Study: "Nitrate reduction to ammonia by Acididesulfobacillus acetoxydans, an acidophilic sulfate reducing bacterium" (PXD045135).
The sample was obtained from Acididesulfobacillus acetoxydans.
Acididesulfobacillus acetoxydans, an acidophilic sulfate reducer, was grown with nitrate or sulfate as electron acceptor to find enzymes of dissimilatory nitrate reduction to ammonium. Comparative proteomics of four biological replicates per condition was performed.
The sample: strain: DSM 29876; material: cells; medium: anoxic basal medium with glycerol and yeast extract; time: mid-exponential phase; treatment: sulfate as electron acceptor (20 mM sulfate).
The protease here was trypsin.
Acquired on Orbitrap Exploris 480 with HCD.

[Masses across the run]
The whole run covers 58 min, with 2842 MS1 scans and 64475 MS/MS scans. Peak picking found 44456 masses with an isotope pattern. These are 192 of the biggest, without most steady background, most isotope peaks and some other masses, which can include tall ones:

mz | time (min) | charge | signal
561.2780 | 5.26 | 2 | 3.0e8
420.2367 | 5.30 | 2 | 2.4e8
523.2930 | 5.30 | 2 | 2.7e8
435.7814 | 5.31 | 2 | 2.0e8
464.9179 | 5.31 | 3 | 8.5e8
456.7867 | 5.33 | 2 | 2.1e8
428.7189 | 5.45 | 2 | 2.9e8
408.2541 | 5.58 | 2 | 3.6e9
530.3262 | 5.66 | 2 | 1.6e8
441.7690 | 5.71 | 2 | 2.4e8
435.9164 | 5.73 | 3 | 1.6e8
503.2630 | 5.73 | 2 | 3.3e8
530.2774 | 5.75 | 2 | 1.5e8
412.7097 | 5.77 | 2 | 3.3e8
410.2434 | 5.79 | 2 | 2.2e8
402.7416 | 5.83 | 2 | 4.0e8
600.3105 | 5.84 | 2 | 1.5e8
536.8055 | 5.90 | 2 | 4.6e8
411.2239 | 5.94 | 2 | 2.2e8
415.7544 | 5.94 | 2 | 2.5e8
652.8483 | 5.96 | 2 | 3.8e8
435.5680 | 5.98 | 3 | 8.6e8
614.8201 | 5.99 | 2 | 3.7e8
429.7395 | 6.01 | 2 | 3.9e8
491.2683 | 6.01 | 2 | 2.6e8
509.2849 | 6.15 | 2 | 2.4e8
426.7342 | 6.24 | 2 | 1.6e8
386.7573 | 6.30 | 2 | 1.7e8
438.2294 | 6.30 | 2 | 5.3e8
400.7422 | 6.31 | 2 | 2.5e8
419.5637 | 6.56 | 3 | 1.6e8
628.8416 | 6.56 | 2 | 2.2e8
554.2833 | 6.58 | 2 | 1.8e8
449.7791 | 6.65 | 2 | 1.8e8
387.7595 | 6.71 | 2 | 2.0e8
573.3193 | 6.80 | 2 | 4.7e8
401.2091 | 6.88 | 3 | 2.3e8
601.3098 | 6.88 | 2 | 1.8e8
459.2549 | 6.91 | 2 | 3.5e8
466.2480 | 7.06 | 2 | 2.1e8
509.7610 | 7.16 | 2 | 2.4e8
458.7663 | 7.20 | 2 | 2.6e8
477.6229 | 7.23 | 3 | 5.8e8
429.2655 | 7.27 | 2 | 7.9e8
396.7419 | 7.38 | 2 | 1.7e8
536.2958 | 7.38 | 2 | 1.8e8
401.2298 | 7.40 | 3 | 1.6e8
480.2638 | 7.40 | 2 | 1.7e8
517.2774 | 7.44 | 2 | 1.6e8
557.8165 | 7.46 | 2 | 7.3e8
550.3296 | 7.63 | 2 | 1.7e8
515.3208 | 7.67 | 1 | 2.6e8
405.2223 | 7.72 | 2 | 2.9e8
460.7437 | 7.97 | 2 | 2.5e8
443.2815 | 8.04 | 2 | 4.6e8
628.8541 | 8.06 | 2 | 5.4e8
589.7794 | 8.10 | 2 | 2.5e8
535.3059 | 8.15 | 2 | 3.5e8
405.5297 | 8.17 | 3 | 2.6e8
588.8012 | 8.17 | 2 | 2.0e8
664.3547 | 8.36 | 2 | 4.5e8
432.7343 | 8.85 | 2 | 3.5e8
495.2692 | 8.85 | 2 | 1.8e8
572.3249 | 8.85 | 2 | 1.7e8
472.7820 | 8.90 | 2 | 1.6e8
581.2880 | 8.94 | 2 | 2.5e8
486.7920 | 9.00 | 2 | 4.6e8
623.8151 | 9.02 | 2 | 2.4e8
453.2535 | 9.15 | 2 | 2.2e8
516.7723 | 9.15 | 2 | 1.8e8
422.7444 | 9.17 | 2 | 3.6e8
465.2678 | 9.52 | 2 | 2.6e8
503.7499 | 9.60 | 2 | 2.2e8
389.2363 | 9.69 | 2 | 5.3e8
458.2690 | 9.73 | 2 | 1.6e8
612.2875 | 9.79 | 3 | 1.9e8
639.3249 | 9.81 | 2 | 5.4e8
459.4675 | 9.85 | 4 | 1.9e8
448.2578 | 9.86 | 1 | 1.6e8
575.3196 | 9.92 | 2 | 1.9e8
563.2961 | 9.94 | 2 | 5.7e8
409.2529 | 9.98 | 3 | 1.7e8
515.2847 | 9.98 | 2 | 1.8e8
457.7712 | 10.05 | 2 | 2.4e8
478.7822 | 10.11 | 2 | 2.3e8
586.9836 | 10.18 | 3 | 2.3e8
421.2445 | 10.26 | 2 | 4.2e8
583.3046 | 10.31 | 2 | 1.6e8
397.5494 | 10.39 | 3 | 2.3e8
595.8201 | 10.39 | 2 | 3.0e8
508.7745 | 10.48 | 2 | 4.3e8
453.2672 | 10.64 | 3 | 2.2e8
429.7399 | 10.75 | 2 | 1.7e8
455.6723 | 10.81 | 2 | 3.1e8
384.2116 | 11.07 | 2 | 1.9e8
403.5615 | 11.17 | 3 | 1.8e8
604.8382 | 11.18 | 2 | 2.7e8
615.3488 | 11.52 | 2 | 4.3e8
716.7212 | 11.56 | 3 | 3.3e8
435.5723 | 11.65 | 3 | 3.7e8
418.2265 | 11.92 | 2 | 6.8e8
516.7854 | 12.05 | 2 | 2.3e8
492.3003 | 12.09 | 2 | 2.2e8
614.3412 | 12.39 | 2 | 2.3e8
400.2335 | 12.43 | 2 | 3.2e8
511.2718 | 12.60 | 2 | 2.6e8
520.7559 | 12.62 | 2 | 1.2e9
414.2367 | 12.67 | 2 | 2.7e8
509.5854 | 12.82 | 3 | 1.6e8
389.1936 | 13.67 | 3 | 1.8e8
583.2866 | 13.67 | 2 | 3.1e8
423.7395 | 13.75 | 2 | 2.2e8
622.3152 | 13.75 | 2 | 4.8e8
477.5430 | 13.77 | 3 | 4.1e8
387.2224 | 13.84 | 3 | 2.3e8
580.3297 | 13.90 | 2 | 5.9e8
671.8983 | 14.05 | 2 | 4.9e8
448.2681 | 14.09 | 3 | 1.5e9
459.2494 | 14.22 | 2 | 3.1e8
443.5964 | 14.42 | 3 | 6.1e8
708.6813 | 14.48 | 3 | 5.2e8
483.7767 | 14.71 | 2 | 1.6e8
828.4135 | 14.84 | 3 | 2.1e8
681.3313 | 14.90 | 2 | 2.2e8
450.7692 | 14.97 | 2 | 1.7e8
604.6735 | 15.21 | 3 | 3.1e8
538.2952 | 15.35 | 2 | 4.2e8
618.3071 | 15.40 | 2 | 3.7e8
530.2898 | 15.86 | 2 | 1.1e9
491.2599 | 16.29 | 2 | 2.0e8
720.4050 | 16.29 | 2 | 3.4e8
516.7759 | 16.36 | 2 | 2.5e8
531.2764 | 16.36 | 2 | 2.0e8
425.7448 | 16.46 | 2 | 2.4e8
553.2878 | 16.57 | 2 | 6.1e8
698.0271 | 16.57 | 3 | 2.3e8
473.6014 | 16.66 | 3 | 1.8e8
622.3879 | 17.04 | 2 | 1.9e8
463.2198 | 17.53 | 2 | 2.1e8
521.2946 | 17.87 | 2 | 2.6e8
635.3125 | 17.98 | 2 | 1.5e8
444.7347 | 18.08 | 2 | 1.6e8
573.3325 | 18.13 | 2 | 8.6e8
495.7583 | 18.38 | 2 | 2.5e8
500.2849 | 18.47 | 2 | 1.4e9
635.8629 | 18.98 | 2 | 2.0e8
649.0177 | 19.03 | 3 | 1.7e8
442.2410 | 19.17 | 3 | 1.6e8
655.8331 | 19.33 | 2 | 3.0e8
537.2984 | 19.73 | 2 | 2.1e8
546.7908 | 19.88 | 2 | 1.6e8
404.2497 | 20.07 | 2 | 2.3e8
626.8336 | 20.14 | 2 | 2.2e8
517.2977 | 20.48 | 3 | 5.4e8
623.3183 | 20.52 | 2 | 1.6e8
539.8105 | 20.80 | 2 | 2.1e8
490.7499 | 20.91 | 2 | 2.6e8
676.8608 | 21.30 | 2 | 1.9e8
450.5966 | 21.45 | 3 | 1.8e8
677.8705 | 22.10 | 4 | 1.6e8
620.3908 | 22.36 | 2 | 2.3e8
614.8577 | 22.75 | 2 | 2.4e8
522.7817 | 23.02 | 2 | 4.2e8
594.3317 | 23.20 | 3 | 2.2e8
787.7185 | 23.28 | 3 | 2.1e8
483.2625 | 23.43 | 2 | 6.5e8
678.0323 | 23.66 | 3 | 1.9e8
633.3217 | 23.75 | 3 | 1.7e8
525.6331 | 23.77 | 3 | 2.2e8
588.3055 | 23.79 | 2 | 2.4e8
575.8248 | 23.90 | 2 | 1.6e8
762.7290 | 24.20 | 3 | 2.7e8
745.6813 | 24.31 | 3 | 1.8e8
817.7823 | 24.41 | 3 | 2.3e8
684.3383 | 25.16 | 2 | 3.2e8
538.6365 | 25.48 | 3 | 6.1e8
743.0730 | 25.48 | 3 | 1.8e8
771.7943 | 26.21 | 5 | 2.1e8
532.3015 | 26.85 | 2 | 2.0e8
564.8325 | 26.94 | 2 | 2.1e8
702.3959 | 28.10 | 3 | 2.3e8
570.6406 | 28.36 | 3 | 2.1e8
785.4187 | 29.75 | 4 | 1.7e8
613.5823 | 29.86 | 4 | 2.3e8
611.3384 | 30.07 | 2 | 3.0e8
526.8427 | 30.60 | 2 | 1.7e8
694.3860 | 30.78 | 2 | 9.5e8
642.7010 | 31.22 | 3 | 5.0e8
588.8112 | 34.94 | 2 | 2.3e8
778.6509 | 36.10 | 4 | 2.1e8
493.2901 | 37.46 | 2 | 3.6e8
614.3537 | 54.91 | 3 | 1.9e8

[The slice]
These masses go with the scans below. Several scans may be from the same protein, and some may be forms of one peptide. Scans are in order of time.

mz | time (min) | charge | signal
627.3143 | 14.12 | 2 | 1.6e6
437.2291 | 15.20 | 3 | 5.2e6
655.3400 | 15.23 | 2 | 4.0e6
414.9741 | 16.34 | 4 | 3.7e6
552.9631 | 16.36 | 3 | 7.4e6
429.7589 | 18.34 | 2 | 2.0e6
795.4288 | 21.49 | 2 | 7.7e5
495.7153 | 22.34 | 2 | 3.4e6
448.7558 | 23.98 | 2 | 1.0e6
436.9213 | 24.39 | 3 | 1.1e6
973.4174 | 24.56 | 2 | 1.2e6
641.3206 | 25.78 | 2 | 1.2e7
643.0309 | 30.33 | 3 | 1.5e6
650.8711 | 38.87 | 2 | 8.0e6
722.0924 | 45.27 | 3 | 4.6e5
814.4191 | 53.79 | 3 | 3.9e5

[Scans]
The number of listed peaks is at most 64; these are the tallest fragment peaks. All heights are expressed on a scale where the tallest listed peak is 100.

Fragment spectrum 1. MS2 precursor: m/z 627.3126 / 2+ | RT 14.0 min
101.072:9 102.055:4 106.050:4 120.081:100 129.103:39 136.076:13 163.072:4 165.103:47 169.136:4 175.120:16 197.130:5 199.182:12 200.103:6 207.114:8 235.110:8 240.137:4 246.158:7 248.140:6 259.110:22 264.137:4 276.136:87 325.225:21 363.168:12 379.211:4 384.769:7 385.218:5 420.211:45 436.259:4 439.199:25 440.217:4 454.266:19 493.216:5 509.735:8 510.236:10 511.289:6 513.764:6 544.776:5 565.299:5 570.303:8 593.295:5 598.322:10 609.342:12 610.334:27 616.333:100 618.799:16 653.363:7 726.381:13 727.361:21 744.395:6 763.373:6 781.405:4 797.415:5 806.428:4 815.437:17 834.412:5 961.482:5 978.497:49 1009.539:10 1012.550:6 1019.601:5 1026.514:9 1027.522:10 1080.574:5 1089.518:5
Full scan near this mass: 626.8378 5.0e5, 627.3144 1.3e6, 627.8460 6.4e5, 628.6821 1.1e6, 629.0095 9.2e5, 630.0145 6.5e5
Match: FQYAQPVKEGS
Conf.: 99%
Annotated peaks:
- 101.072: imm. Q
- 102.055: imm. E
- 106.050: y1
- 120.081: imm. F
- 136.076: imm. Y
- 163.072: y2
- 169.136: int PV-CO
- 197.130: int PV
- 200.103: int AQ
- 207.114: int YA-CO
- 235.110: int YA
- 248.140: a2
- 259.110: b2-NH3
- 276.136: b2
- 325.225: int PVK
- 363.168: int QYA
- 420.211: y4
- 439.199: b3
- 454.266: int PVKE
- 493.216: b4-NH3
- 510.236: b4
- 511.289: int PVKEG
- 544.776: y10-H2O^2
- 598.322: y6-H2O
- 616.333: y6
- 618.799: precursor-NH3^2
- 726.381: y7-H2O
- 727.361: y7-NH3
- 744.395: y7
- 797.415: y8-H2O
- 806.428: a7
- 815.437: y8
- 834.412: b7
- 961.482: y9-NH3
- 978.497: y9
- 1089.518: y10-NH3

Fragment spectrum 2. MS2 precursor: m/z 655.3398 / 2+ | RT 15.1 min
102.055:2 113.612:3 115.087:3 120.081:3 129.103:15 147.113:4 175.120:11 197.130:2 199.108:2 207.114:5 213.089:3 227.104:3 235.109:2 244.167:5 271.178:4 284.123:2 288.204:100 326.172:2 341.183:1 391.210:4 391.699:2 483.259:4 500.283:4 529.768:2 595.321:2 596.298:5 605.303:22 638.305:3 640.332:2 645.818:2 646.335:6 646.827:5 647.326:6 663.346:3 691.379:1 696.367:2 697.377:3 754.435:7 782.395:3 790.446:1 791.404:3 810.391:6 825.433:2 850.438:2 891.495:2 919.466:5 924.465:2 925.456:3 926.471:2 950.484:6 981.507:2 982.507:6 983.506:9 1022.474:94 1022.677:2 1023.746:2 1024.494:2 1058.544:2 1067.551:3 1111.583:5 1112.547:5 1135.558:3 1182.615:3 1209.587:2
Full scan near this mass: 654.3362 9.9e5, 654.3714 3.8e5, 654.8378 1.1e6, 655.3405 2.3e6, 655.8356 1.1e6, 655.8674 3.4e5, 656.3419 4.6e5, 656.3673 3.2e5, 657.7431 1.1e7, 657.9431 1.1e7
Match: SFRQQYPDLR
Conf.: 99%
Annotated peaks:
- 120.081: imm. F
- 175.120: y1
- 207.114: a2
- 213.089: int PD
- 235.109: b2
- 271.178: y2-NH3
- 288.204: y2
- 326.172: int PDL
- 391.210: b3
- 483.259: y4-NH3
- 500.283: y4
- 529.768: y8-NH3^2
- 646.335: precursor-H2O^2
- 646.827: precursor-NH3^2
- 647.326: b5
- 663.346: y5
- 782.395: a6
- 791.404: y6
- 810.391: b6
- 919.466: y7
- 1022.474: b8
- 1058.544: y8-NH3
- 1135.558: b9
Probable co-eluting peptide: KAGYTVYGINPK, charge 2, m/z 655.87; its peaks: y1 147.113, y2 244.167, y6 691.379, y7 790.446, y8 891.495, b10 1067.551, y10 1111.583, y11 1182.615

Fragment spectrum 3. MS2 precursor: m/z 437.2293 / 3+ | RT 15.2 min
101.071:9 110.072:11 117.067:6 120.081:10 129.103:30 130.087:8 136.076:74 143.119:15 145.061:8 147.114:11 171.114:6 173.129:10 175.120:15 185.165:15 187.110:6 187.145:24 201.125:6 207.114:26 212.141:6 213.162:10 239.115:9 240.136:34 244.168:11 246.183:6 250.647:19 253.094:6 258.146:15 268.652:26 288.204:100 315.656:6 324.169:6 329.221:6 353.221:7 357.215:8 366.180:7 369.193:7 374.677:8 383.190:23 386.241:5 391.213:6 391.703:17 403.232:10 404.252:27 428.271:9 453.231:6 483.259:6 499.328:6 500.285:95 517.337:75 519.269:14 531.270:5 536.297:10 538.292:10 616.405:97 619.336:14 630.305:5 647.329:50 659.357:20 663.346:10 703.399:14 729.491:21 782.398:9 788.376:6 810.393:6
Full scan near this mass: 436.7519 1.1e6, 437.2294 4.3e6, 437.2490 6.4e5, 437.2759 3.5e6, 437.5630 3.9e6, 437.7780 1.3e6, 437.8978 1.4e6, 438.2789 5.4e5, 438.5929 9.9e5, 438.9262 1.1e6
Same neutral mass as scan 2, at another charge and at about the same time. Shared peaks include scan 2's b3, b5, b6, y1, y2, y4 and y5.
Match: SFRQQYPDLR
Conf.: 99%
Annotated peaks:
- 101.071: imm. Q
- 120.081: imm. F
- 136.076: imm. Y
- 175.120: y1
- 207.114: a2
- 250.647: y4^2
- 288.204: y2
- 315.656: b5-NH3^2
- 324.169: b5^2
- 391.213: b3
- 403.232: y3
- 483.259: y4-NH3
- 500.285: y4
- 519.269: b4
- 538.292: y8^2
- 619.336: a5
- 630.305: b5-NH3
- 647.329: b5
- 663.346: y5
- 782.398: a6
- 810.393: b6

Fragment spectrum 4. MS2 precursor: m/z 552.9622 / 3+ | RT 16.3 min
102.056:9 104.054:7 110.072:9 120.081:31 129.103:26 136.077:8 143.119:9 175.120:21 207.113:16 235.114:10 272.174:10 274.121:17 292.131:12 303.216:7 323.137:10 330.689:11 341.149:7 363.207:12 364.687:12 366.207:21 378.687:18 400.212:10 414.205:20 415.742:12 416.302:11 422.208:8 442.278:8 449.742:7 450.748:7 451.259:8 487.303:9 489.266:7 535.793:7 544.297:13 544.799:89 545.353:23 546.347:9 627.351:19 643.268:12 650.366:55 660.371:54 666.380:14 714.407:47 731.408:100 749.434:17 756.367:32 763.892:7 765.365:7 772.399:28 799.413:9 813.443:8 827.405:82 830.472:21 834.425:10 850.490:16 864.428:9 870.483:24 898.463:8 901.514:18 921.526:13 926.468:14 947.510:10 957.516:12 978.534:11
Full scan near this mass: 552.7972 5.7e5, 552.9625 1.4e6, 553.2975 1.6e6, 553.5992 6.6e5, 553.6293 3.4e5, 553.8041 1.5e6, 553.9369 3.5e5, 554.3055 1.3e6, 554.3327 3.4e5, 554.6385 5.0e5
Match: IGDRNAEAVADELKR
Conf.: 99%
Annotated peaks:
- 102.056: imm. E
- 143.119: a2
- 175.120: y1
- 303.216: y2
- 330.689: y5^2
- 366.207: y6^2
- 378.687: b7^2
- 414.205: b8^2
- 415.742: y7^2
- 416.302: y3
- 451.259: y8^2
- 660.371: y5
- 731.408: y6
- 756.367: b7
- 763.892: y14-NH3^2
- 772.399: y14^2
- 799.413: a8
- 813.443: y7-NH3
- 827.405: b8
- 830.472: y7
- 901.514: y8
- 926.468: b9
Probable co-eluting peptide: FSGVSGQGLPR, charge 2, m/z 552.80; its peaks: y2 272.174, b3 292.131, y4 442.278, y9 870.483, y10 957.516

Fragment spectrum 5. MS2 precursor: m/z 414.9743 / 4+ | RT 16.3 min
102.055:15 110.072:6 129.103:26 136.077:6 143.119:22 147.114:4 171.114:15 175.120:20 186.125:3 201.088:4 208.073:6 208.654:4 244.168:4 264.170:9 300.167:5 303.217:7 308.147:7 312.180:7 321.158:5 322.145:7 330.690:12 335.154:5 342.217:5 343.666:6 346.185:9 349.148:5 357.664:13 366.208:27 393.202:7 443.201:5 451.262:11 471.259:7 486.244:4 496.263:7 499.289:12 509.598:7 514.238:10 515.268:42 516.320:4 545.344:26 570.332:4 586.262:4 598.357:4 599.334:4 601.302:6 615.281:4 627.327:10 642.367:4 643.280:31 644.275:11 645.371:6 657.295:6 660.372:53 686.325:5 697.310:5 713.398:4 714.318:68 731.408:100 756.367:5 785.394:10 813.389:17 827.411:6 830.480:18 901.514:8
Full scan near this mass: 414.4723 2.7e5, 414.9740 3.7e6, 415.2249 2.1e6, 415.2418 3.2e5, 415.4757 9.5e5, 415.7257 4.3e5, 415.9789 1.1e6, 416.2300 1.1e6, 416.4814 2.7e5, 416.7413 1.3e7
Same neutral mass as scan 4, at another charge and at about the same time. The peaks in common include scan 4's y2, y5, y5^2, y6, y6^2, y7, y8 and y8^2.
Match: IGDRNAEAVADELKR
Conf.: 99%
Annotated peaks:
- 102.055: imm. E
- 143.119: a2
- 171.114: b2
- 175.120: y1
- 201.088: int AE
- 208.654: y3^2
- 264.170: y4-H2O^2
- 303.217: y2
- 330.690: y5^2
- 366.208: y6^2
- 443.201: int GDRN
- 451.262: y8^2
- 496.263: y13^3
- 515.268: y14^3
- 545.344: y4
- 599.334: a6
- 627.327: b6
- 642.367: y5-H2O
- 660.372: y5
- 713.398: y6-H2O
- 731.408: y6
- 756.367: b7
- 827.411: b8
- 830.480: y7
- 901.514: y8

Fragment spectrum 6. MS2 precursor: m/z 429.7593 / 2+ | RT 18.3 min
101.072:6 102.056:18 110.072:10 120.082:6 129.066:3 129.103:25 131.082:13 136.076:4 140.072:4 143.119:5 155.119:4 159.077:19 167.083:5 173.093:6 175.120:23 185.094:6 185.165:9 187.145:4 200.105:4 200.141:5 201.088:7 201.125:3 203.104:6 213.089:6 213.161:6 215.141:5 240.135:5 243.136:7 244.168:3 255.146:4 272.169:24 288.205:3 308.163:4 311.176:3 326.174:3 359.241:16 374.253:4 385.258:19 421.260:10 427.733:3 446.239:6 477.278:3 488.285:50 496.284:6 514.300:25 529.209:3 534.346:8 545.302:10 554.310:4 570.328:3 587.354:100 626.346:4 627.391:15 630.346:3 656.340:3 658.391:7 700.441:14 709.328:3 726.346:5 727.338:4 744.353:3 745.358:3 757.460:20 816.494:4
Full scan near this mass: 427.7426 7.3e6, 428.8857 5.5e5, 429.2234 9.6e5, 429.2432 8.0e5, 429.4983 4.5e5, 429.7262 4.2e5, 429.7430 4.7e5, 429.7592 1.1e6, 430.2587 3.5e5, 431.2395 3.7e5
Match: TGIVEALR
Conf.: 99%
Annotated peaks:
- 102.056: imm. E
- 131.082: a2
- 159.077: b2
- 173.093: int EA-CO
- 175.120: y1
- 185.165: int IV-CO
- 201.088: int EA
- 213.161: int IV
- 244.168: a3
- 288.205: y2
- 359.241: y3
- 488.285: y4
- 570.328: y5-NH3
- 587.354: y5
- 700.441: y6
- 757.460: y7

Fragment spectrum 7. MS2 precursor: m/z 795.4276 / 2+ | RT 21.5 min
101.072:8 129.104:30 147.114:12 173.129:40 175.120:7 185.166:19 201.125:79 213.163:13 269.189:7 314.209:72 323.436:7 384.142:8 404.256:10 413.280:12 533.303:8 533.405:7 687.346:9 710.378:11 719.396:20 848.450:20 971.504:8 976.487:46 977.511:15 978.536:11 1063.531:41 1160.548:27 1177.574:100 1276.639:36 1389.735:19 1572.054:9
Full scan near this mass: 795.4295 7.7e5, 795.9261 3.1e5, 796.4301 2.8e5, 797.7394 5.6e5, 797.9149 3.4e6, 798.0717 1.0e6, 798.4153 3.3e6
Match: TVLVNSGAESVESAVK
Conf.: 99%
Annotated peaks:
- 129.104: y1-H2O
- 147.114: y1
- 173.129: a2
- 185.166: int VL-CO
- 201.125: b2
- 213.163: int VL
- 314.209: b3
- 404.256: y4
- 413.280: b4
- 533.303: y5
- 719.396: y7
- 848.450: y8
- 976.487: y10
- 1063.531: y11
- 1160.548: y12-NH3
- 1177.574: y12
- 1276.639: y13
- 1389.735: y14

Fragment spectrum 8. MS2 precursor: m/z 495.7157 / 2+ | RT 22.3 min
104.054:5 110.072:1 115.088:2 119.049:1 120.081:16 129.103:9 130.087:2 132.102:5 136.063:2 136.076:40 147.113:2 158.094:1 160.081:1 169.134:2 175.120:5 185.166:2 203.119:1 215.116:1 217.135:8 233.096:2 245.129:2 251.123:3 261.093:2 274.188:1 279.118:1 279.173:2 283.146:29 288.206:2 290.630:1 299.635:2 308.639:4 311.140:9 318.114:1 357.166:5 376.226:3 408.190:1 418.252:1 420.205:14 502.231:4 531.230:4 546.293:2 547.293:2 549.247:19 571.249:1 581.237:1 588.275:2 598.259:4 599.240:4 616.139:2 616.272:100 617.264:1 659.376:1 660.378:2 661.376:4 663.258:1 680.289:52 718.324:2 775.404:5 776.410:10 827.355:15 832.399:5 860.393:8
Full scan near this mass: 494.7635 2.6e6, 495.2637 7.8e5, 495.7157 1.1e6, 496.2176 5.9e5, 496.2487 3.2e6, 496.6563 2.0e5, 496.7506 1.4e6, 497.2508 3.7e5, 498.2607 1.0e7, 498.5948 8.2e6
Match: YFMEGMGR
Conf.: 99%
Annotated peaks:
- 104.054: imm. M
- 120.081: imm. F
- 136.076: imm. Y
- 158.094: y1-NH3
- 175.120: y1
- 215.116: y2-NH3
- 233.096: int ME-CO
- 251.123: int FM-CO
- 261.093: int ME
- 279.118: int FM
- 283.146: a2
- 311.140: b2
- 318.114: int MEG
- 420.205: y4
- 549.247: y5
- 663.258: y6-NH3
- 680.289: y6
- 827.355: y7
Probable co-eluting peptide: ERSENPFL, charge 2, m/z 496.25; its peaks: y1 132.102, y2 279.173, y3 376.226, b4 502.231, b5 616.272, b7 860.393

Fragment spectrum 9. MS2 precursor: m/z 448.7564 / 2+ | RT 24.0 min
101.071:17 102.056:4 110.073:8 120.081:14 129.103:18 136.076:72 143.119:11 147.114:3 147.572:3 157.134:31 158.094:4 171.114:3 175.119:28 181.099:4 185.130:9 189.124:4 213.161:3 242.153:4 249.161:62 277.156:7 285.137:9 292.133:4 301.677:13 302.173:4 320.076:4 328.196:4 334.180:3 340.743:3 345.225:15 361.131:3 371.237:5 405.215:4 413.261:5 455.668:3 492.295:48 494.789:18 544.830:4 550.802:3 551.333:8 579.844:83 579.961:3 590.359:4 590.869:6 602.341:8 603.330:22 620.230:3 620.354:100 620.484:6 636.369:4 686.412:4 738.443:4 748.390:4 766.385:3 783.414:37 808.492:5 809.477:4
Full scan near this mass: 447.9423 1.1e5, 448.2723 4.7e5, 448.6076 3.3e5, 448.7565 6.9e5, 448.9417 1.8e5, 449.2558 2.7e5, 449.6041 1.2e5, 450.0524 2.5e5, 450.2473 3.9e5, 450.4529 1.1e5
Match: LYQFGIR
Conf.: 99%
Annotated peaks:
- 101.071: imm. Q
- 120.081: imm. F
- 136.076: imm. Y
- 143.119: int GI-CO
- 158.094: y1-NH3
- 171.114: int GI
- 175.119: y1
- 249.161: a2
- 277.156: b2
- 292.133: int YQ
- 328.196: y3-NH3
- 345.225: y3
- 405.215: b3
- 492.295: y4
- 603.330: y5-NH3
- 620.354: y5
- 766.385: y6-NH3
- 783.414: y6

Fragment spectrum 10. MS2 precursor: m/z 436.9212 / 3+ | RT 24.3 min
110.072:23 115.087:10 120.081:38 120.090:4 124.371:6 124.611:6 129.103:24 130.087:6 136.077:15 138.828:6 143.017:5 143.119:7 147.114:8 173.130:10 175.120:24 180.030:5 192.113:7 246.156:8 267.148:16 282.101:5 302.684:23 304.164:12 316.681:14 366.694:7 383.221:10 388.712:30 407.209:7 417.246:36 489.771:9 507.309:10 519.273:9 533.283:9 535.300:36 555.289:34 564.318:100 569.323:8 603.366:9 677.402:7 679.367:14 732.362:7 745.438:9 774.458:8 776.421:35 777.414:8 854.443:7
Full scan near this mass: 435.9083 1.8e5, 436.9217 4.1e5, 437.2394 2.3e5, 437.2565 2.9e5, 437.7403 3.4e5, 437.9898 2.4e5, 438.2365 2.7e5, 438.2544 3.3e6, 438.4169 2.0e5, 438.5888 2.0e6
Match: GIAHGVPIFIER
Conf.: 99%
Annotated peaks:
- 110.072: imm. H
- 120.081: imm. F
- 143.119: a2
- 175.120: y1
- 304.164: y2
- 316.681: b7^2
- 417.246: y3
- 507.309: a6
- 535.300: b6
- 564.318: y4
- 677.402: y5
- 745.438: b8
- 774.458: y6

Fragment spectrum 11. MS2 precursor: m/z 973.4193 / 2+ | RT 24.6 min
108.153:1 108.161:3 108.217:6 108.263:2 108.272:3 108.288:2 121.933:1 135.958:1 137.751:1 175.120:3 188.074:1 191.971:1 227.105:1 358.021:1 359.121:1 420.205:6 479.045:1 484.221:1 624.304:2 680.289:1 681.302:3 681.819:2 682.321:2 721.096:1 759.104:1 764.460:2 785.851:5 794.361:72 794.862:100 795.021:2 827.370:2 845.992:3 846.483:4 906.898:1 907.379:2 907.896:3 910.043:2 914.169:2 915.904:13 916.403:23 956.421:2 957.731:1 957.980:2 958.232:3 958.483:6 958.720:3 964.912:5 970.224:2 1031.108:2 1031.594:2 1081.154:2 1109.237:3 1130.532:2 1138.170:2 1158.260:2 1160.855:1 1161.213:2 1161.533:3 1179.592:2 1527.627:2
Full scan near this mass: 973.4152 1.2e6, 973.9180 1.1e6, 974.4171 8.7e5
Against scan 8, the neutral mass is about 955.41 Da heavier. Recurring here: that scan's y1, y4 and y6.
Match: DQDPENTRYFMEGMGR
Conf.: 99%
Annotated peaks:
- 175.120: y1
- 359.121: b3
- 420.205: y4
- 680.289: y6
- 785.851: y13-NH3^2
- 794.361: y13^2
- 794.862: y13^2 M+1
- 906.898: y15-H2O^2
- 915.904: y15^2
- 916.403: y15^2 M+1
- 956.421: b8
- 964.912: precursor-NH3^2

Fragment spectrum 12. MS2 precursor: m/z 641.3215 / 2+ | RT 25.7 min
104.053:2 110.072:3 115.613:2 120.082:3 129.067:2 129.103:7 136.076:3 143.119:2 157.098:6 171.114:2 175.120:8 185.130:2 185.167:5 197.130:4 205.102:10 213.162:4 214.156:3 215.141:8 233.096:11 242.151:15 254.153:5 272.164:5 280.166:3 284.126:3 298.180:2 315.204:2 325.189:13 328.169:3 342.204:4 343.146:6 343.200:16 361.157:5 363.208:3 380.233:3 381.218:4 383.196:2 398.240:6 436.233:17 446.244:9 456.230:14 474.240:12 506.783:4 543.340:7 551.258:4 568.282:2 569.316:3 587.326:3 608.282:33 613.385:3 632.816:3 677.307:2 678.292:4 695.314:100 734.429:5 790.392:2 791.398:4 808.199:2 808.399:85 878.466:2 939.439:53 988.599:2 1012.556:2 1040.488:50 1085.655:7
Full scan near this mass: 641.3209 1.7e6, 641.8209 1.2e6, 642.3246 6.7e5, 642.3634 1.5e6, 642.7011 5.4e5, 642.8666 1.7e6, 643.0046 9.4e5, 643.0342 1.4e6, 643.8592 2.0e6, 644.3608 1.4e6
Match: AGITMISGDFNR
Conf.: 99%
Annotated peaks:
- 104.053: imm. M
- 120.082: imm. F
- 129.067: b2
- 143.119: int GI-CO
- 171.114: int GI
- 175.120: y1
- 197.130: int IT-H2O
- 205.102: int TM-CO
- 214.156: a3
- 215.141: int IT
- 233.096: int TM
- 242.151: b3
- 254.153: int GIT-H2O
- 272.164: int GIT
- 315.204: a4
- 325.189: b4-H2O
- 343.200: b4
- 436.233: y3
- 446.244: a5
- 456.230: b5-H2O
- 474.240: b5
- 551.258: y4
- 568.282: y10-H2O^2
- 569.316: b6-H2O
- 587.326: b6
- 608.282: y5
- 677.307: y6-H2O
- 678.292: y6-NH3
- 695.314: y6
- 790.392: y7-H2O
- 808.399: y7
- 939.439: y8
- 1040.488: y9

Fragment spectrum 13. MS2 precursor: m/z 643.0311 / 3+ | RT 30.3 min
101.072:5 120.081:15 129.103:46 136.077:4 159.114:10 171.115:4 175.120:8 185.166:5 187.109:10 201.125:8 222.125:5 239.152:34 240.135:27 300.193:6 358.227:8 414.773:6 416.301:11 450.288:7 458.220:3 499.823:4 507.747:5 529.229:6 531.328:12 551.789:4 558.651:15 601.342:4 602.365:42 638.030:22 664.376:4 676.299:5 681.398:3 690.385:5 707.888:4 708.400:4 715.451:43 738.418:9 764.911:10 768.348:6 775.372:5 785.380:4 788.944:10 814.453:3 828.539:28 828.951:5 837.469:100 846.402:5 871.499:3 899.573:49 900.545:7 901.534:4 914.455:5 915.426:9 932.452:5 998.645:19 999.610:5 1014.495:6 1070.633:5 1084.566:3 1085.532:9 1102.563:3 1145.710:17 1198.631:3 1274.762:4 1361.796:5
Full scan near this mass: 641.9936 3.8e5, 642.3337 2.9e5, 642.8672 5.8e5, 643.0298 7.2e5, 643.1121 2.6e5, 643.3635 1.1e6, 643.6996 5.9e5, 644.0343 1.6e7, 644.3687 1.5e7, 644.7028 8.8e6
Match: SVLVNSGAEAVENAVKIAR
Conf.: 90%
Annotated peaks:
- 159.114: a2
- 175.120: y1
- 187.109: b2
- 300.193: b3
- 664.376: y13^2
- 707.888: y14^2
- 764.911: y15^2
- 814.453: y16^2
- 900.545: y8
- 999.610: y9
- 1070.633: y10

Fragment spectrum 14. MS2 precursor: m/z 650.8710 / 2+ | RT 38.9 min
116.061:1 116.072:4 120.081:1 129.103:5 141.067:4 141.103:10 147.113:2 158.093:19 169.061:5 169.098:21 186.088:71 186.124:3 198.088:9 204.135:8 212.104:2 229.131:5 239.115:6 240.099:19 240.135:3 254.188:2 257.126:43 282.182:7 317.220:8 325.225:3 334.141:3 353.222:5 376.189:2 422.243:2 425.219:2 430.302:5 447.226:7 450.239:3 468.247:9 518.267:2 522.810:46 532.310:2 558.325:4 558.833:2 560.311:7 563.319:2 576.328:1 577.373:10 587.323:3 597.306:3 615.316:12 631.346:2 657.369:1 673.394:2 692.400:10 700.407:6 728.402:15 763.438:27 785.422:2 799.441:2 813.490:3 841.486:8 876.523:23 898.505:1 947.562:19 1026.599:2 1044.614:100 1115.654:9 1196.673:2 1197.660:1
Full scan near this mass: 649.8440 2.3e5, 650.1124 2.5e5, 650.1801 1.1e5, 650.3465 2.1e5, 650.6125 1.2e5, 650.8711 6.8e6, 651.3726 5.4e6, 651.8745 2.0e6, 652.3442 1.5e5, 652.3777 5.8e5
Match: NAAPAIADFLLGK
Conf.: 99%
Annotated peaks:
- 120.081: imm. F
- 129.103: y1-H2O
- 141.103: int AP-CO
- 147.113: y1
- 158.093: a2
- 169.061: b2-NH3
- 169.098: int AP
- 186.088: b2
- 186.124: y2-H2O
- 204.135: y2
- 229.131: a3
- 239.115: b3-H2O
- 240.099: b3-NH3
- 240.135: int AAP
- 257.126: b3
- 282.182: int PAI
- 317.220: y3
- 334.141: int ADF
- 353.222: int APAI
- 376.189: int DFL
- 425.219: b5
- 430.302: y4
- 447.226: int IADF
- 468.247: int PAIAD
- 522.810: y10^2
- 558.325: y11^2
- 577.373: y5
- 615.316: int PAIADF
- 692.400: y6
- 763.438: y7
- 876.523: y8
- 947.562: y9
- 1026.599: y10-H2O
- 1044.614: y10
- 1115.654: y11

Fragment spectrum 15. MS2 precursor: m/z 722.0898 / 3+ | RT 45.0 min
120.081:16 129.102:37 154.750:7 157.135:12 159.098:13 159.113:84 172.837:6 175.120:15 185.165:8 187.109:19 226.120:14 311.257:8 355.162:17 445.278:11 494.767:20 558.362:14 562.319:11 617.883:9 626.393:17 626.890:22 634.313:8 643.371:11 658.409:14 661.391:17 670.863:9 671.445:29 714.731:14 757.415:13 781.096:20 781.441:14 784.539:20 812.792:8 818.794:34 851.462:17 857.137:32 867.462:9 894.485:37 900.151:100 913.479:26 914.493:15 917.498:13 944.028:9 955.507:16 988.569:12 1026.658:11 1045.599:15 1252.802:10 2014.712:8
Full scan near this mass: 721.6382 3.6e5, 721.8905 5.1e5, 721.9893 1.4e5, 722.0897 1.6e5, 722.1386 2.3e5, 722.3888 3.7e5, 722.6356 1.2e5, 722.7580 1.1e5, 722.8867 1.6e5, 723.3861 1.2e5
Match: PNDKIMTIPQELLILGAAVK
Conf.: 90%
Annotated peaks:
- 129.102: y1-H2O
- 159.113: y3^2
- 355.162: int PQE
- 445.278: y5
- 558.362: y6
- 617.883: y12-NH3^2
- 626.393: y12^2
- 626.890: y12^2 M+1
- 671.445: y7
- 784.539: y8
- 913.479: b8
- 1026.658: y10

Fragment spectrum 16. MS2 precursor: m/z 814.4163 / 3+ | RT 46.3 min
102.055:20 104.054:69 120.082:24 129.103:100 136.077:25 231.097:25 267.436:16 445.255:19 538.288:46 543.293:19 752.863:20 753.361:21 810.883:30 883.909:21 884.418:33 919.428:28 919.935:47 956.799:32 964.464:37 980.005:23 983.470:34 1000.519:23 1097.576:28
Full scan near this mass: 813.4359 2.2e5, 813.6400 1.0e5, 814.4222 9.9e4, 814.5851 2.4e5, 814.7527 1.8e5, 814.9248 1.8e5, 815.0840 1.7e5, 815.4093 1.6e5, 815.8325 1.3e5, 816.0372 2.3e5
Match: no peptide assigned

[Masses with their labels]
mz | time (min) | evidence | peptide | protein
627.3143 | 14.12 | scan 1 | FQYAQPVKEGS | DUF881 domain-containing protein (A0A8S0WVW5)
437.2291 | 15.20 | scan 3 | SFRQQYPDLR | Agmatinase (A0A8S0X3B3)
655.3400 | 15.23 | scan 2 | SFRQQYPDLR | Agmatinase (A0A8S0X3B3)
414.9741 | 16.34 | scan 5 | IGDRNAEAVADELKR | cheD
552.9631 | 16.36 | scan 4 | IGDRNAEAVADELKR | cheD
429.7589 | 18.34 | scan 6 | TGIVEALR | Methylase involved in ubiquinone/menaquinone biosynthesis (A0A8S0XZV2)
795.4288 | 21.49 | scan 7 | TVLVNSGAESVESAVK | a variant or close relative of 4-aminobutyrate aminotransferase (A0A8S0W9G4)
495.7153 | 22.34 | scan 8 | YFMEGMGR | Methylase involved in ubiquinone/menaquinone biosynthesis (A0A8S0XZV2)
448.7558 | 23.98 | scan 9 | LYQFGIR | Agmatinase (A0A8S0X3B3)
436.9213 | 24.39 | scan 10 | GIAHGVPIFIER | 4-aminobutyrate aminotransferase (A0A8S0W9G4)
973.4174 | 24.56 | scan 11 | DQDPENTRYFMEGMGR | Methylase involved in ubiquinone/menaquinone biosynthesis (A0A8S0XZV2)
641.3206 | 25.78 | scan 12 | AGITMISGDFNR | Methylase involved in ubiquinone/menaquinone biosynthesis (A0A8S0XZV2)
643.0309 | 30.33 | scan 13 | SVLVNSGAEAVENAVKIAR | 4-aminobutyrate aminotransferase (A0A8S0W9G4)
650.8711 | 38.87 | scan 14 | NAAPAIADFLLGK | Methylase involved in ubiquinone/menaquinone biosynthesis (A0A8S0XZV2)
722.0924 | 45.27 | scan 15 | PNDKIMTIPQELLILGAAVK | Methylase involved in ubiquinone/menaquinone biosynthesis (A0A8S0XZV2)
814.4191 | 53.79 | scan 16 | unknown | -

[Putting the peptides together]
- Scans 2, 3 and 9: 2 peptides of Agmatinase (DEACI_0579, A0A8S0X3B3). These scans cover residues 125-134 and 171-177 of its 290 residues.
- Scans 6, 8, 11, 12, 14 and 15: 6 peptides of Methylase involved in ubiquinone/menaquinone biosynthesis (DEACI_1738, A0A8S0XZV2). These scans cover residues 2-29, 117-132, 136-148 and 195-206 of its 310 residues.
- Scans 7, 10 and 13: 3 peptides of 4-aminobutyrate aminotransferase (DEACI_1736, A0A8S0W9G4) or of its close relatives.